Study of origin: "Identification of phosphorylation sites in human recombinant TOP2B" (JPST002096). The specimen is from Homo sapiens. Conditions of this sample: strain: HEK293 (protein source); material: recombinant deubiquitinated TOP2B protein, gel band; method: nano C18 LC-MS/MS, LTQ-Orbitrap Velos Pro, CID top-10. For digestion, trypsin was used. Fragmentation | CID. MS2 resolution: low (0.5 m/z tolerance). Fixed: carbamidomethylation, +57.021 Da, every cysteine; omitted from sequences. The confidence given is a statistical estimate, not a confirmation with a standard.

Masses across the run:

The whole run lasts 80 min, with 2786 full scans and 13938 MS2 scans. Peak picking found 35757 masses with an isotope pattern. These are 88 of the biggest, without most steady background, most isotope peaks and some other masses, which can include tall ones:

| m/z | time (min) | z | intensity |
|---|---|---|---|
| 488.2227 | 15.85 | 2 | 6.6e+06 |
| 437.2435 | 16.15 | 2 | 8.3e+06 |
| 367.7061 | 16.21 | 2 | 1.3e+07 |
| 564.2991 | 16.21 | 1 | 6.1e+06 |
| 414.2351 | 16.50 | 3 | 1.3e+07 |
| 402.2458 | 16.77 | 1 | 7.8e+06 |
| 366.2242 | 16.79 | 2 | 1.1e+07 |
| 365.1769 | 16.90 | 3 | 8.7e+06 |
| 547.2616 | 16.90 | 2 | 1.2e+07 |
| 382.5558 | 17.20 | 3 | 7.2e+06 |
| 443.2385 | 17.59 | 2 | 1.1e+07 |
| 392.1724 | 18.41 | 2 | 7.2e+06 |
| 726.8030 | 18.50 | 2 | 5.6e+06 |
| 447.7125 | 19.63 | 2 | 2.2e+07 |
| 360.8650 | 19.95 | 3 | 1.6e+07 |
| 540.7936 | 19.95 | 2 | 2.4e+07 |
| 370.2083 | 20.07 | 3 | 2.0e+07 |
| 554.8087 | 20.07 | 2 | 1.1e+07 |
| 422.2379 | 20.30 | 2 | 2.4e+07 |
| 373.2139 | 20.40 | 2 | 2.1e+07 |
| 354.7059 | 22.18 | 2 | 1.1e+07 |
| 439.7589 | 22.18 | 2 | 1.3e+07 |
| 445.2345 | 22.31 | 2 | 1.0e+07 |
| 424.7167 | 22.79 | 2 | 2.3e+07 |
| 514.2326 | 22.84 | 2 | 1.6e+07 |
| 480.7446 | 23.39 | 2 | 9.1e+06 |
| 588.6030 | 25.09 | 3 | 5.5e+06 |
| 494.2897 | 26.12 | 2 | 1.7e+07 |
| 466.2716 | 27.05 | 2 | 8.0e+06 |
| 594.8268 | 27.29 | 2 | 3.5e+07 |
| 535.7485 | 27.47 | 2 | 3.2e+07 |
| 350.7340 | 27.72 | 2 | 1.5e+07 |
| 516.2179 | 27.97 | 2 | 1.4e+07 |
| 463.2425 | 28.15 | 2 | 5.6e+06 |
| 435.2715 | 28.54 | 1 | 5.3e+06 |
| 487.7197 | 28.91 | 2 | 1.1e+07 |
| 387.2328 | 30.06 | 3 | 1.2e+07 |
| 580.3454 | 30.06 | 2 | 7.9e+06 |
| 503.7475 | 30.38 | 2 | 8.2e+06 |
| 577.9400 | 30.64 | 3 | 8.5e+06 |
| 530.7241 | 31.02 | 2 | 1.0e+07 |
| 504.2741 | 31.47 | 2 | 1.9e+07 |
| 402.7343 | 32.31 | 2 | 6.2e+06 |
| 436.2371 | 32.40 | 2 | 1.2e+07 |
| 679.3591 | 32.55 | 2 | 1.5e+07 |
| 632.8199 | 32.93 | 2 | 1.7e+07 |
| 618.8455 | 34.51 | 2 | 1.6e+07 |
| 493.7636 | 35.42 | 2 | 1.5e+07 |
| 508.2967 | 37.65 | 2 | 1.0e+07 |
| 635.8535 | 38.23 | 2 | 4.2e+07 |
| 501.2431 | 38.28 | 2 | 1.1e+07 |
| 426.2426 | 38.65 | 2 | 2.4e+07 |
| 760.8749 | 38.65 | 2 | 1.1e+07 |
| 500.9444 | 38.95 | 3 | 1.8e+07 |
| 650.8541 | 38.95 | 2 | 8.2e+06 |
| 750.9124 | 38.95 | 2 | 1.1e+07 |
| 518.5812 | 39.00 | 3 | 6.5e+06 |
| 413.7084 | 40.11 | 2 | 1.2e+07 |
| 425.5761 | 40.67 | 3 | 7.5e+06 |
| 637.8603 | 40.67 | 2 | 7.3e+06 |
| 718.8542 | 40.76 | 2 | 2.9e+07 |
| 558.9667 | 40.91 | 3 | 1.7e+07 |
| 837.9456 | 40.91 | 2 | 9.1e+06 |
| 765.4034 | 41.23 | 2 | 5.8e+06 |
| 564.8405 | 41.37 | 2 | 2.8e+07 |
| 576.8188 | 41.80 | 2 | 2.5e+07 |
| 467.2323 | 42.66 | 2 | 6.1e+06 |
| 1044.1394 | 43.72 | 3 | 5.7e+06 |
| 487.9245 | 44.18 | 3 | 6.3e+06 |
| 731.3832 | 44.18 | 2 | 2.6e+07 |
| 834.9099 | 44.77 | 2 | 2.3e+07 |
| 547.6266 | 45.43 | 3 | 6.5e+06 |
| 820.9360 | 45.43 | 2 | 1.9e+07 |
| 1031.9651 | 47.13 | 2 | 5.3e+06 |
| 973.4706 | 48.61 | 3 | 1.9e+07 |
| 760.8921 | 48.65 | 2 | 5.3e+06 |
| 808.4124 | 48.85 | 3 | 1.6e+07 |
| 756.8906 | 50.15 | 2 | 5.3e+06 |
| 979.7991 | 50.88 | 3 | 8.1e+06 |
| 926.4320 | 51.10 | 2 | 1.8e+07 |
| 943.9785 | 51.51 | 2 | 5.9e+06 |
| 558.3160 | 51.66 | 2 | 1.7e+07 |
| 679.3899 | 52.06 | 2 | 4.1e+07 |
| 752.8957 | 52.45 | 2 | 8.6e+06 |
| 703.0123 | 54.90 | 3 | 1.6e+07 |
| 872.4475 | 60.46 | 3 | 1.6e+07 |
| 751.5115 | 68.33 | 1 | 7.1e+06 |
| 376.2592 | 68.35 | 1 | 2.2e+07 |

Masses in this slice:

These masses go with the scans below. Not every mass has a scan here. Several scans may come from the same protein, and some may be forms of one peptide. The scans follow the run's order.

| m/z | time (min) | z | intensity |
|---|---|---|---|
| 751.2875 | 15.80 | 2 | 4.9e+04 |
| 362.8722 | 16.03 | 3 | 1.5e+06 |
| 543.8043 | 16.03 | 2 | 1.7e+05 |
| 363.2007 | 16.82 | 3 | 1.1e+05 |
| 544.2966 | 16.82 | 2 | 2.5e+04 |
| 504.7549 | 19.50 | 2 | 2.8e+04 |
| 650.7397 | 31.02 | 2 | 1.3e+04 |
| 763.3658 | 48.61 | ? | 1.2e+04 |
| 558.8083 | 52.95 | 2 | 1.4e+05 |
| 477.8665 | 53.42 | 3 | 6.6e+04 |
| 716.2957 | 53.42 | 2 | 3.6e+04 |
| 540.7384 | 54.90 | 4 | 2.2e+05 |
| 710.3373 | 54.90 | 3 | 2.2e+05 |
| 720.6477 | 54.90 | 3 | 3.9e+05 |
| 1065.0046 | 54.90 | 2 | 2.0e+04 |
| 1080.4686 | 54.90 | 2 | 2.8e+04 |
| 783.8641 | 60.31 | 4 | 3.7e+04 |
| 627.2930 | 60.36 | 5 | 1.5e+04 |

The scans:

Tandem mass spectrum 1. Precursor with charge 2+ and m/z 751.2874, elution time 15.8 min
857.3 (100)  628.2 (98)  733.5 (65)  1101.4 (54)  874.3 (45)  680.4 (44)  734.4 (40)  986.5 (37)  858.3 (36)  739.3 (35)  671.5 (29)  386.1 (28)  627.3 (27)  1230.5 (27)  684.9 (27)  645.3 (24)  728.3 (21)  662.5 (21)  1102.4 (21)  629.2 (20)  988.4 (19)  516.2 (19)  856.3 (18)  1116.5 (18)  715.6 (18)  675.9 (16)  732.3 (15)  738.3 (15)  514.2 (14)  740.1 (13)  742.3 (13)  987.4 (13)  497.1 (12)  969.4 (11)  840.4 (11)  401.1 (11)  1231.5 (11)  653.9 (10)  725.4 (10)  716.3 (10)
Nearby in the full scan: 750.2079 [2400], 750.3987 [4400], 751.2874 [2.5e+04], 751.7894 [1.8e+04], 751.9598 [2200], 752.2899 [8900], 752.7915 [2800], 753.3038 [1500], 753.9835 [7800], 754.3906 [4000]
Top candidate: AAEEDETQNQHDD
Confidence in the match: 99%
Alternatives: none
From: DNA topoisomerase 2-beta (TOP2B, Q02880)
Identified fragments:
  857.3 y7
  628.2 y5
  1101.4 y9
  874.3 b8
  680.4 y11++
  986.5 y8
  858.3 y7 isotope
  739.3 y6-NH3
  386.1 y3
  627.3 b11++ or b6-H2O
  1230.5 y10
  684.9 b12++
  645.3 b6
  728.3 b7-H2O
  1102.4 y9 isotope
  629.2 y5 isotope
  988.4 b9
  516.2 b5
  856.3 b8-H2O
  1116.5 b10
  738.3 y6-H2O
  514.2 y4
  740.1 y6-NH3 isotope
  742.3 p-H2O++
  987.4 y8 isotope
  497.1 y4-NH3
  401.1 b4
  1231.5 y10 isotope

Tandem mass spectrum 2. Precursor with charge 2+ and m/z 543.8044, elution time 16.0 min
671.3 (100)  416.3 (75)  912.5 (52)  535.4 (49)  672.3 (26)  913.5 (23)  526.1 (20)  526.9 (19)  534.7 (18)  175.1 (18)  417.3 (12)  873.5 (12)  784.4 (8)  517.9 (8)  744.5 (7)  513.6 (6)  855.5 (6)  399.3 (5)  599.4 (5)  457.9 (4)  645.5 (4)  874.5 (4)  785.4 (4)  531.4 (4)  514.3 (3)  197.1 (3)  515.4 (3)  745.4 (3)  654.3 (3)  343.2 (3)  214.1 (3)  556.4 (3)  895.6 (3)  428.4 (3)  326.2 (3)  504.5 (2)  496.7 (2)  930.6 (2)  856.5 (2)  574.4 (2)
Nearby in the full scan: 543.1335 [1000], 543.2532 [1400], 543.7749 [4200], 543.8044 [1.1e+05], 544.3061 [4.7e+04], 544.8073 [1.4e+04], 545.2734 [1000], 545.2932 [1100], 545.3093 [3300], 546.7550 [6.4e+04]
Top candidate: GREVNDLKR
Confidence in the match: 99%
Alternatives: none
From: DNA topoisomerase 2-beta (TOP2B, Q02880)
Identified fragments:
  671.3 b6
  416.3 y3
  912.5 b8
  672.3 b6 isotope
  913.5 b8 isotope
  534.7 p-H2O++
  175.1 y1
  417.3 y3 isotope
  873.5 y7
  784.4 b7
  744.5 y6
  855.5 y7-H2O
  399.3 y3-NH3
  645.5 y5
  874.5 y7 isotope
  785.4 b7 isotope
  531.4 y4
  514.3 y4-NH3
  197.1 b2-NH3
  745.4 y6 isotope
  654.3 b6-NH3
  343.2 b3
  214.1 b2
  556.4 b5
  895.6 b8-NH3
  326.2 b3-NH3

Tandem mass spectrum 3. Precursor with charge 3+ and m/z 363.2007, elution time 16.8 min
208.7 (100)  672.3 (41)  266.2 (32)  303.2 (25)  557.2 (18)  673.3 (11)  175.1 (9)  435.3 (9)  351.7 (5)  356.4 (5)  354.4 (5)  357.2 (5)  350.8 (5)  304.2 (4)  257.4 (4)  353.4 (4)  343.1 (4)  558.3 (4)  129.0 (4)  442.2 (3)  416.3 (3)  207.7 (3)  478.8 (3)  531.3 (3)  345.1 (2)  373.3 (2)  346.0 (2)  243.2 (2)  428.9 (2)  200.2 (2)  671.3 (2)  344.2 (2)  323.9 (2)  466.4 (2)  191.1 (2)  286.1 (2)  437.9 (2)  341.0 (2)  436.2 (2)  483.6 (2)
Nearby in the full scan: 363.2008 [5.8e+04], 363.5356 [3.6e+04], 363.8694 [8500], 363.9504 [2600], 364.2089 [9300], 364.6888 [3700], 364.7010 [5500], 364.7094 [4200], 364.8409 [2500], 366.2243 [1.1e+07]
Against scan 2, the neutral mass is about 0.99 Da heavier. Recurring here: that scan's b3, y1, y3 and y4.
Top candidate: GREVN(+0.98)DLKR
Confidence in the match: 99%
Alternatives: none
From: DNA topoisomerase 2-beta (TOP2B, Q02880)
Identified fragments:
  208.7 y3++
  672.3 b6
  266.2 y4++
  303.2 y2
  557.2 b5
  673.3 b6 isotope
  175.1 y1
  343.1 b3
  558.3 b5 isotope
  442.2 b4
  416.3 y3
  531.3 y4
  373.3 y6++

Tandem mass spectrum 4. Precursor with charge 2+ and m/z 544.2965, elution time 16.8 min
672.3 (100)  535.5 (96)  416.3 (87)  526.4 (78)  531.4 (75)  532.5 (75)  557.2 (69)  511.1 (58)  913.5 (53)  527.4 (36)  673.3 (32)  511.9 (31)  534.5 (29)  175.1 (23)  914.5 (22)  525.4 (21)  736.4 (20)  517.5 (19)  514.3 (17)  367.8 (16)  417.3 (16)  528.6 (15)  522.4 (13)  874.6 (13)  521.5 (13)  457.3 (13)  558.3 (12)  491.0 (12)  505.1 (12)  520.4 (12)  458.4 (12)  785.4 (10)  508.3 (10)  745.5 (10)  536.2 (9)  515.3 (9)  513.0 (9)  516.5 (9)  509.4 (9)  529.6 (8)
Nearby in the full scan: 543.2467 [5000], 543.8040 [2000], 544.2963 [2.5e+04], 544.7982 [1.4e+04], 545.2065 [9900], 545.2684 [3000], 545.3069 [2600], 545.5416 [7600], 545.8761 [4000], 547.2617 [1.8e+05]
The same neutral mass as scan 3, at another charge and at about the same time. Recurring here: scan 3's b5, b6, y1, y3 and y4.
Top candidate: GREVN(+0.98)DLKR
Confidence in the match: 99%
Alternatives: none
From: DNA topoisomerase 2-beta (TOP2B, Q02880)
Identified fragments:
  672.3 b6
  535.5 p-H2O++
  416.3 y3
  531.4 y4
  557.2 b5
  913.5 b8
  673.3 b6 isotope
  175.1 y1
  914.5 b8 isotope
  514.3 y4-NH3
  417.3 y3 isotope
  874.6 y7
  457.3 b8++
  558.3 b5 isotope
  785.4 b7
  745.5 y6

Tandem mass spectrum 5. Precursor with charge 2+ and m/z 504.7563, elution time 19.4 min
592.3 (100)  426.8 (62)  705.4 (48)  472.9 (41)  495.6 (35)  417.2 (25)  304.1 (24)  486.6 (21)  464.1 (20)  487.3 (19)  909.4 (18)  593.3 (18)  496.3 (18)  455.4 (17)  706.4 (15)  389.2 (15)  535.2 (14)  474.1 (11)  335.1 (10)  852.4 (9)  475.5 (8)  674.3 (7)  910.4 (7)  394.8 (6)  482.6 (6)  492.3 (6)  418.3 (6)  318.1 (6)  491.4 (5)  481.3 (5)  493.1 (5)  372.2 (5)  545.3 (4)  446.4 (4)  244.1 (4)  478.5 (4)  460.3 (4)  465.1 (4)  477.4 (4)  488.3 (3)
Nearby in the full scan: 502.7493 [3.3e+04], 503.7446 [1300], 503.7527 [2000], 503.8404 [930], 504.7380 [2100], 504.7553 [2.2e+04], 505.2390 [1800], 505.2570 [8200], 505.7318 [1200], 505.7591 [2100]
Top candidate: VGM(+15.99)LGAESTK
Confidence in the match: 99%
Alternatives: none
From: DNA topoisomerase 2-beta (TOP2B, Q02880)
Identified fragments:
  592.3 y6
  426.8 y8++
  705.4 y7
  495.6 p-H2O++
  417.2 b4
  304.1 b3
  464.1 y4
  909.4 y9
  593.3 y6 isotope
  455.4 y9++
  706.4 y7 isotope
  389.2 a4
  535.2 y5
  474.1 b5
  335.1 y3
  852.4 y8
  674.3 b7
  910.4 y9 isotope
  418.3 b4 isotope
  318.1 y3-NH3
  545.3 b6
  465.1 y4 isotope

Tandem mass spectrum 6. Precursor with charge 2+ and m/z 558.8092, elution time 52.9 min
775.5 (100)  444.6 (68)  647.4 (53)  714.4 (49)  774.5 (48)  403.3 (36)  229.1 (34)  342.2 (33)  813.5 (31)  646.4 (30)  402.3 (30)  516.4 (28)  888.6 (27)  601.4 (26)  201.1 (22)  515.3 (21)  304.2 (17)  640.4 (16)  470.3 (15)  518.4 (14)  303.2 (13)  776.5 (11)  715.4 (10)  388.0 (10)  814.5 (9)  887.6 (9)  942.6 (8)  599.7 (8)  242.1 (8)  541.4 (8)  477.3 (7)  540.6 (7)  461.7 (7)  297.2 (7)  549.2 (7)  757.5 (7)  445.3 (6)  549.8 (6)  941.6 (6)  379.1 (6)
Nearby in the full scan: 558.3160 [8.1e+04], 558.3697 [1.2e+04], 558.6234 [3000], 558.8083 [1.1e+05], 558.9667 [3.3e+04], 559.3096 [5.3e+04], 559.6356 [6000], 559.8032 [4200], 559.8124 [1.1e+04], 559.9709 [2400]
Top candidate: DLIQMLVQ(+0.98)R
Confidence in the match: 95%
Alternatives: none
From: DNA topoisomerase 2-beta (TOP2B, Q02880)
Identified fragments:
  775.5 y6
  444.6 y7++
  647.4 y5
  714.4 b6
  403.3 y3
  229.1 b2
  342.2 b3
  813.5 b7
  516.4 y4
  888.6 y7
  601.4 b5
  201.1 a2
  304.2 y2
  470.3 b4
  776.5 y6 isotope
  715.4 b6 isotope
  814.5 b7 isotope
  942.6 b8
  757.5 y6-H2O
  549.8 p-H2O++

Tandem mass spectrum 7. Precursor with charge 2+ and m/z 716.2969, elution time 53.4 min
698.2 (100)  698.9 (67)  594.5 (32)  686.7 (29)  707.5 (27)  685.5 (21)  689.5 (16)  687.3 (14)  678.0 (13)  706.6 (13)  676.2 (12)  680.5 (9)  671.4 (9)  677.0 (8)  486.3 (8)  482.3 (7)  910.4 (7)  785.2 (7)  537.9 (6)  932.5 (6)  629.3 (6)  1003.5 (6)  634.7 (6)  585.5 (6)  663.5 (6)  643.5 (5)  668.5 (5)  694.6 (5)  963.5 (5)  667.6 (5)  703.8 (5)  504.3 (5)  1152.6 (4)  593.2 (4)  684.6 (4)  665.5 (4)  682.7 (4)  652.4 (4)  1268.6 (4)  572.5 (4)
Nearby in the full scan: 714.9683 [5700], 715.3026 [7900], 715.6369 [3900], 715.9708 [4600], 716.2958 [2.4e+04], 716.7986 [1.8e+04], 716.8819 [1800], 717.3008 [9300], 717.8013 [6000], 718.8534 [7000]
Top candidate: EDLAAFVEELDK and an iron(III) ion in place of three protons (+52.911 Da), position not fixed by the fragments
Confidence in the match: 90%
Alternatives: none
From: DNA topoisomerase 2-beta (TOP2B, Q02880)
Identified fragments:
  594.5 y10++
  707.5 p-H2O++
  486.3 y4-H2O
  482.3 b5-H2O
  910.4 b8-H2O
  537.9 y9++
  932.5 y7
  629.3 b6-H2O
  1003.5 y8
  504.3 y4
  1152.6 b10-H2O

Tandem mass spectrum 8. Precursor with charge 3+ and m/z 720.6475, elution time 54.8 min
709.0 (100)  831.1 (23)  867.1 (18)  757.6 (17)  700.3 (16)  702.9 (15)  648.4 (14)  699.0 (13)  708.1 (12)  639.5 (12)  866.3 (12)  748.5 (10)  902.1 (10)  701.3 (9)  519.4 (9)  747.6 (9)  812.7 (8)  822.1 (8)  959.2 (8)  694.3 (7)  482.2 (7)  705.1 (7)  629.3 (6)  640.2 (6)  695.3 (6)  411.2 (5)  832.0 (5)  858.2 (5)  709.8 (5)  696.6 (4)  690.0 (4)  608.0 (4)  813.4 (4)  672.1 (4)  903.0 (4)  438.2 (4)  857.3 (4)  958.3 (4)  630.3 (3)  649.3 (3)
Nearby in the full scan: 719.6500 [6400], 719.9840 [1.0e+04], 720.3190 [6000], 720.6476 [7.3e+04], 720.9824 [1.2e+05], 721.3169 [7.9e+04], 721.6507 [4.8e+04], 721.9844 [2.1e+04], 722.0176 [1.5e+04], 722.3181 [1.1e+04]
Top candidate: EDLAAFVEELDKVESQER + an iron(III) ion in place of three protons (+52.911 Da) (site open)
Confidence in the match: 90%
Alternatives: none
From: DNA topoisomerase 2-beta (TOP2B, Q02880)
Identified fragments:
  831.1 y13++
  757.6 y12++
  648.4 y5
  708.1 y11++
  639.5 y16+++
  866.3 y14++
  902.1 y15++
  519.4 y4
  747.6 y6
  812.7 b14-H2O++
  482.2 b5-H2O
  629.3 b6-H2O
  411.2 b4-H2O
  649.3 y5 isotope

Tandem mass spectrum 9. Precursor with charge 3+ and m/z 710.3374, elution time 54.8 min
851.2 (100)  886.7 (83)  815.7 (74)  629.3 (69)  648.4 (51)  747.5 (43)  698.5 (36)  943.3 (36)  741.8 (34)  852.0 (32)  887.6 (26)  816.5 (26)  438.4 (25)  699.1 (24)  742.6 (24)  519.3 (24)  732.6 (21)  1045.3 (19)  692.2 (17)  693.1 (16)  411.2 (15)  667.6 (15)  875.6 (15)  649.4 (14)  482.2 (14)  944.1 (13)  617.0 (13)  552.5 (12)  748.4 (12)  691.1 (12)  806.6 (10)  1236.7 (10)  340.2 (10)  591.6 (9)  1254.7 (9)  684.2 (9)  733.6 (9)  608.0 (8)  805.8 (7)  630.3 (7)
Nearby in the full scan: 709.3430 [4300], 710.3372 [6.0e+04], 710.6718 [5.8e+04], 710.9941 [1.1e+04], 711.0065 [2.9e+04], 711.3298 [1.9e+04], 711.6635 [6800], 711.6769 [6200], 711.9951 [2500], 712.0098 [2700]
Relative to scan 8, the neutral mass is about 30.93 Da lighter. Shared peaks include scan 8's y4, y5 and y6. Moved by the same mass, divided by the ion's charge: scan 8's y13++ to 815.7, y14++ to 851.2, y15++ to 886.7.
Top candidate: EDLAAFVEELDKVESQER + a sodium ion in place of a proton (+21.982 Da) (site open)
Confidence in the match: 90%
Alternatives: none
From: DNA topoisomerase 2-beta (TOP2B, Q02880)
Identified fragments:
  851.2 y14++
  886.7 y15++
  815.7 y13++
  629.3 y16+++ or b6-H2O
  648.4 y5
  747.5 y6
  943.3 y16++
  741.8 y12++ or b13++
  438.4 y7++ or b8++
  519.3 y4
  732.6 b13-H2O++
  692.2 b12++ or y11++
  411.2 b4-H2O
  667.6 y17+++
  875.6 y7
  649.4 y5 isotope
  482.2 b5-H2O
  552.5 y9++
  748.4 y6 isotope
  1236.7 b11-H2O or y10-H2O
  340.2 b3-H2O
  591.6 y15+++
  1254.7 y10 or b11
  805.8 b14++

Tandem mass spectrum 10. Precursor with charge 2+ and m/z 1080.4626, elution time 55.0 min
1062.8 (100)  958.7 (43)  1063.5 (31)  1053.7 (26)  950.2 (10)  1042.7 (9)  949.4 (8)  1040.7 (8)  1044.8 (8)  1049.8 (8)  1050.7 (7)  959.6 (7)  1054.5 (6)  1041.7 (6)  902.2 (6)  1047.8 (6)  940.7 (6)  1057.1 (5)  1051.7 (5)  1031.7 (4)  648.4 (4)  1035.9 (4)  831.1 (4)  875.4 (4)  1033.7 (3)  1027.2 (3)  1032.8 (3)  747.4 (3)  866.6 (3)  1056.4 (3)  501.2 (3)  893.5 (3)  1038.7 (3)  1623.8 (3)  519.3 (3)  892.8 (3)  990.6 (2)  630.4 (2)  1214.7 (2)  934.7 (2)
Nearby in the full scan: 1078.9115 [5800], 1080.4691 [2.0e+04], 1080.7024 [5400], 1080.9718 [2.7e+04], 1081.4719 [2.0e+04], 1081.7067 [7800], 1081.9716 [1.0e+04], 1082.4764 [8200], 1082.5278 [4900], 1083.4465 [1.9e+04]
Same neutral mass as scan 8, in a different charge state and at about the same time. A modification may sit on another residue here, which would move the fragments between the two sites. Shared peaks include that scan's y4, y5, y6, y13++, y14++ and y15++.
Top candidate: EDLAAFVEELDKVESQER + an iron(III) ion in place of three protons (+52.911 Da) (site open)
Confidence in the match: 90%
Alternatives: none
From: DNA topoisomerase 2-beta (TOP2B, Q02880)
Identified fragments:
  958.7 y16++
  949.4 y16-H2O++
  902.2 y15++
  648.4 y5
  831.1 y13++
  875.4 y7
  747.4 y6
  866.6 y14++
  501.2 y4-H2O
  1623.8 b14-H2O
  519.3 y4
  990.6 y8
  1214.7 y10-H2O

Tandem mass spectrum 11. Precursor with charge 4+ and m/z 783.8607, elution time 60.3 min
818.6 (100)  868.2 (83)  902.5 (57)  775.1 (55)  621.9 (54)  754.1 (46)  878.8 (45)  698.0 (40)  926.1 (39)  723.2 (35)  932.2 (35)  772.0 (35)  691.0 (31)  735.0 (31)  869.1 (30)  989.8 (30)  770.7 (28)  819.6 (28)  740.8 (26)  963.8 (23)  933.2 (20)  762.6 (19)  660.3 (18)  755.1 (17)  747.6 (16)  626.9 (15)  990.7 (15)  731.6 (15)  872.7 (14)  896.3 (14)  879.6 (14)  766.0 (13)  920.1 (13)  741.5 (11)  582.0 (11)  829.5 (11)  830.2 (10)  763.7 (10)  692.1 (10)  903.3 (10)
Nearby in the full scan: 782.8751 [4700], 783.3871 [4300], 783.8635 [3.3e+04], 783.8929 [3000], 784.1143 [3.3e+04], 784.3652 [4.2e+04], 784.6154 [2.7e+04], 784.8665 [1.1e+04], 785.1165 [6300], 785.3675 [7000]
Top candidate: EDLAAFVEELDKVESQEREDVLAGMSGK, carrying a calcium ion in place of two protons (+37.947 Da) at an undetermined site
Confidence in the match: 90%
Alternatives: none
From: DNA topoisomerase 2-beta (TOP2B, Q02880)
Identified fragments:
  818.6 y15++
  868.2 y16++
  902.5 y24+++
  621.9 y17+++
  754.1 y14++
  878.8 y23+++
  698.0 y19+++
  926.1 y25+++
  932.2 y17++
  989.8 y18++
  660.3 y18+++
  582.0 y11++

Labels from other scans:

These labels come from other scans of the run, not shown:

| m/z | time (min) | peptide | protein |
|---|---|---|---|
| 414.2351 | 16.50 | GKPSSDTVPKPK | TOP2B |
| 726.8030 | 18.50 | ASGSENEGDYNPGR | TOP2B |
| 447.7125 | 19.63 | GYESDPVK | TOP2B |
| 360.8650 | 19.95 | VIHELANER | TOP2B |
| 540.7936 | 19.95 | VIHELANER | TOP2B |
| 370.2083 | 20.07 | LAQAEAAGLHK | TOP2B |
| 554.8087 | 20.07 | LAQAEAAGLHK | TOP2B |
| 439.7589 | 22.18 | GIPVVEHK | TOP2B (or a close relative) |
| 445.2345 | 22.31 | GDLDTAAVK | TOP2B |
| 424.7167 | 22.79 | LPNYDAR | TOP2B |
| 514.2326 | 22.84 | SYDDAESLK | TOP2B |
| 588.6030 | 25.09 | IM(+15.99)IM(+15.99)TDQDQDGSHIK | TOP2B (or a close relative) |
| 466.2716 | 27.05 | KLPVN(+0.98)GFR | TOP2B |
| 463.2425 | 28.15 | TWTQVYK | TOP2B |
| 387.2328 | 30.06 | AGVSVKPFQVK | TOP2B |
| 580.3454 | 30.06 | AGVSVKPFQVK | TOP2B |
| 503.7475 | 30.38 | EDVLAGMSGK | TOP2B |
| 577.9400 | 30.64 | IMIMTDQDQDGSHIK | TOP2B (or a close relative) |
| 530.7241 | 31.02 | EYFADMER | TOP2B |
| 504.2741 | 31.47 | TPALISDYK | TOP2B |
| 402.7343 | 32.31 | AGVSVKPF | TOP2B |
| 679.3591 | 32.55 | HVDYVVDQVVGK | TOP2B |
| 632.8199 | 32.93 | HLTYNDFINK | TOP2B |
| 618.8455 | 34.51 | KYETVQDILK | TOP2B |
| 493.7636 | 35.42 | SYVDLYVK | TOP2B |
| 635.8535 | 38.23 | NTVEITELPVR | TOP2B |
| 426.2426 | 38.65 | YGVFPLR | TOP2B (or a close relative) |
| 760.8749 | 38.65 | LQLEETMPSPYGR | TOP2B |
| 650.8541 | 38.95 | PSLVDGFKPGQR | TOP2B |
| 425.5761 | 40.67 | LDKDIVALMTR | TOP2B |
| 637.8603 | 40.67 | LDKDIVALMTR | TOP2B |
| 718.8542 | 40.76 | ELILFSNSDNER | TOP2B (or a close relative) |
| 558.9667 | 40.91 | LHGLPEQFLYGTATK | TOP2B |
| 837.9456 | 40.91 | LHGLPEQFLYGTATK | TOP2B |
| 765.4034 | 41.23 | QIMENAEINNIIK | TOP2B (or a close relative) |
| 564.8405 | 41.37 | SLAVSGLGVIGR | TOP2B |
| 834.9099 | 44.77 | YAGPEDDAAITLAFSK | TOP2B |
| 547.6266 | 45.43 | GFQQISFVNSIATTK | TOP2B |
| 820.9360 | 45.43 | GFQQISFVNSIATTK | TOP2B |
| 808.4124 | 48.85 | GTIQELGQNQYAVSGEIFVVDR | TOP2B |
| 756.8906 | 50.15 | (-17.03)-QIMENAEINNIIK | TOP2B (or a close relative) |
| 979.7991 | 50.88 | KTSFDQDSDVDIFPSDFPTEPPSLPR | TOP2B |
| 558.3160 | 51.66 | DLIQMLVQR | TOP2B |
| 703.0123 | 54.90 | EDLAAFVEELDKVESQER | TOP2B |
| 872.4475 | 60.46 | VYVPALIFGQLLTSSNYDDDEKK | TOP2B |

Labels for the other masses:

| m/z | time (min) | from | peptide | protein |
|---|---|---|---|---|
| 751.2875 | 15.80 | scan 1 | AAEEDETQNQHDD | TOP2B |
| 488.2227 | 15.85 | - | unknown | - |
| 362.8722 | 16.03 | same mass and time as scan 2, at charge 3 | GREVNDLKR | TOP2B |
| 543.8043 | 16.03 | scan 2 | GREVNDLKR | TOP2B |
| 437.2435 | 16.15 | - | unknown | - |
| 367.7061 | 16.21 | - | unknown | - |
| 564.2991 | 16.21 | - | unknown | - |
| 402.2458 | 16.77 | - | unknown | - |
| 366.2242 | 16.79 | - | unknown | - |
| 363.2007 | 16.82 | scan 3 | GREVN(+0.98)DLKR | TOP2B |
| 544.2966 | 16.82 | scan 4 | GREVN(+0.98)DLKR | TOP2B |
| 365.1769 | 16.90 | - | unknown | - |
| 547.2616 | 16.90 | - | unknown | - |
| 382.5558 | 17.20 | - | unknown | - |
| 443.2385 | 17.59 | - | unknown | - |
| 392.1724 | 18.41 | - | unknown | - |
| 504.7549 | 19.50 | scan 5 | VGM(+15.99)LGAESTK | TOP2B |
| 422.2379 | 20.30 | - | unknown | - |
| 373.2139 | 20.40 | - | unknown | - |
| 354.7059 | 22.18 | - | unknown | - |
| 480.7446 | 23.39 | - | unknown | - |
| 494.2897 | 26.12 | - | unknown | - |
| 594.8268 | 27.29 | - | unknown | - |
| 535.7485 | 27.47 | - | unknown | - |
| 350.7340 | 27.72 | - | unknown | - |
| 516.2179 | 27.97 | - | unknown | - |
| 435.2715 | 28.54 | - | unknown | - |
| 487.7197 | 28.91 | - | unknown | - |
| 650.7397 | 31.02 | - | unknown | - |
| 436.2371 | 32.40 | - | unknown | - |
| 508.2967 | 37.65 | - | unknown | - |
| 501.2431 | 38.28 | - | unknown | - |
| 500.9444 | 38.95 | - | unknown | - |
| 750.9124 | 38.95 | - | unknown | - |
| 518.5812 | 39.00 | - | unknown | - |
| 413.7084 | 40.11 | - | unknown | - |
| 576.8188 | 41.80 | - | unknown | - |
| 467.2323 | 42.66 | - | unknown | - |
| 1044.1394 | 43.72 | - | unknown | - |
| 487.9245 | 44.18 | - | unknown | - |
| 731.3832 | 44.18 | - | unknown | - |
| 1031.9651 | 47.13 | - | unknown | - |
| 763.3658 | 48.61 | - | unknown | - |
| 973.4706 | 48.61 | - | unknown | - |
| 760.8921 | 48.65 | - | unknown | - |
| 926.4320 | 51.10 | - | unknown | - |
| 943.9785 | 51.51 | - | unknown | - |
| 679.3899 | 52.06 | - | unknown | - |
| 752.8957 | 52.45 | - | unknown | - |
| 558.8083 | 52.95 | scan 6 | DLIQMLVQ(+0.98)R | TOP2B |
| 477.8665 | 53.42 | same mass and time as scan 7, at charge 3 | EDLAAFVEELDK plus an iron(III) ion in place of three protons (+52.911 Da), site not determined | TOP2B |
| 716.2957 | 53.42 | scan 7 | EDLAAFVEELDK with an iron(III) ion in place of three protons (+52.911 Da) (unlocalised) | TOP2B |
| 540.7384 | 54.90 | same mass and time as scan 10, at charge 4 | EDLAAFVEELDKVESQER and an iron(III) ion in place of three protons (+52.911 Da), position not fixed by the fragments | TOP2B |
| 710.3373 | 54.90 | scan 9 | EDLAAFVEELDKVESQER plus a sodium ion in place of a proton (+21.982 Da), site not determined | TOP2B |
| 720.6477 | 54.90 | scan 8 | EDLAAFVEELDKVESQER with an iron(III) ion in place of three protons (+52.911 Da); the site is not settled | TOP2B |
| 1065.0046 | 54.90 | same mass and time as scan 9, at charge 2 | EDLAAFVEELDKVESQER, carrying a sodium ion in place of a proton (+21.982 Da) at an undetermined site | TOP2B |
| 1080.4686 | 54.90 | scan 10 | EDLAAFVEELDKVESQER with an iron(III) ion in place of three protons (+52.911 Da) (unlocalised) | TOP2B |
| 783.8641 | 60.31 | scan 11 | EDLAAFVEELDKVESQEREDVLAGMSGK plus a calcium ion in place of two protons (+37.947 Da), site not determined | TOP2B |
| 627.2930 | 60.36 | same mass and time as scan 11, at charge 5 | EDLAAFVEELDKVESQEREDVLAGMSGK plus a calcium ion in place of two protons (+37.947 Da), site not determined | TOP2B |
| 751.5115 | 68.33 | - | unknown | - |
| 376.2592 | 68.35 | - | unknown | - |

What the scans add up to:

- Scans 1, 2, 3, 4, 5, 6, 7, 8, 9, 10 and 11: 7 peptides of DNA topoisomerase 2-beta (TOP2B, Q02880). These scans cover residues 1059-1068, 1093-1101, 1118-1130, 1170-1178 and 1187-1214 of its 1626 residues.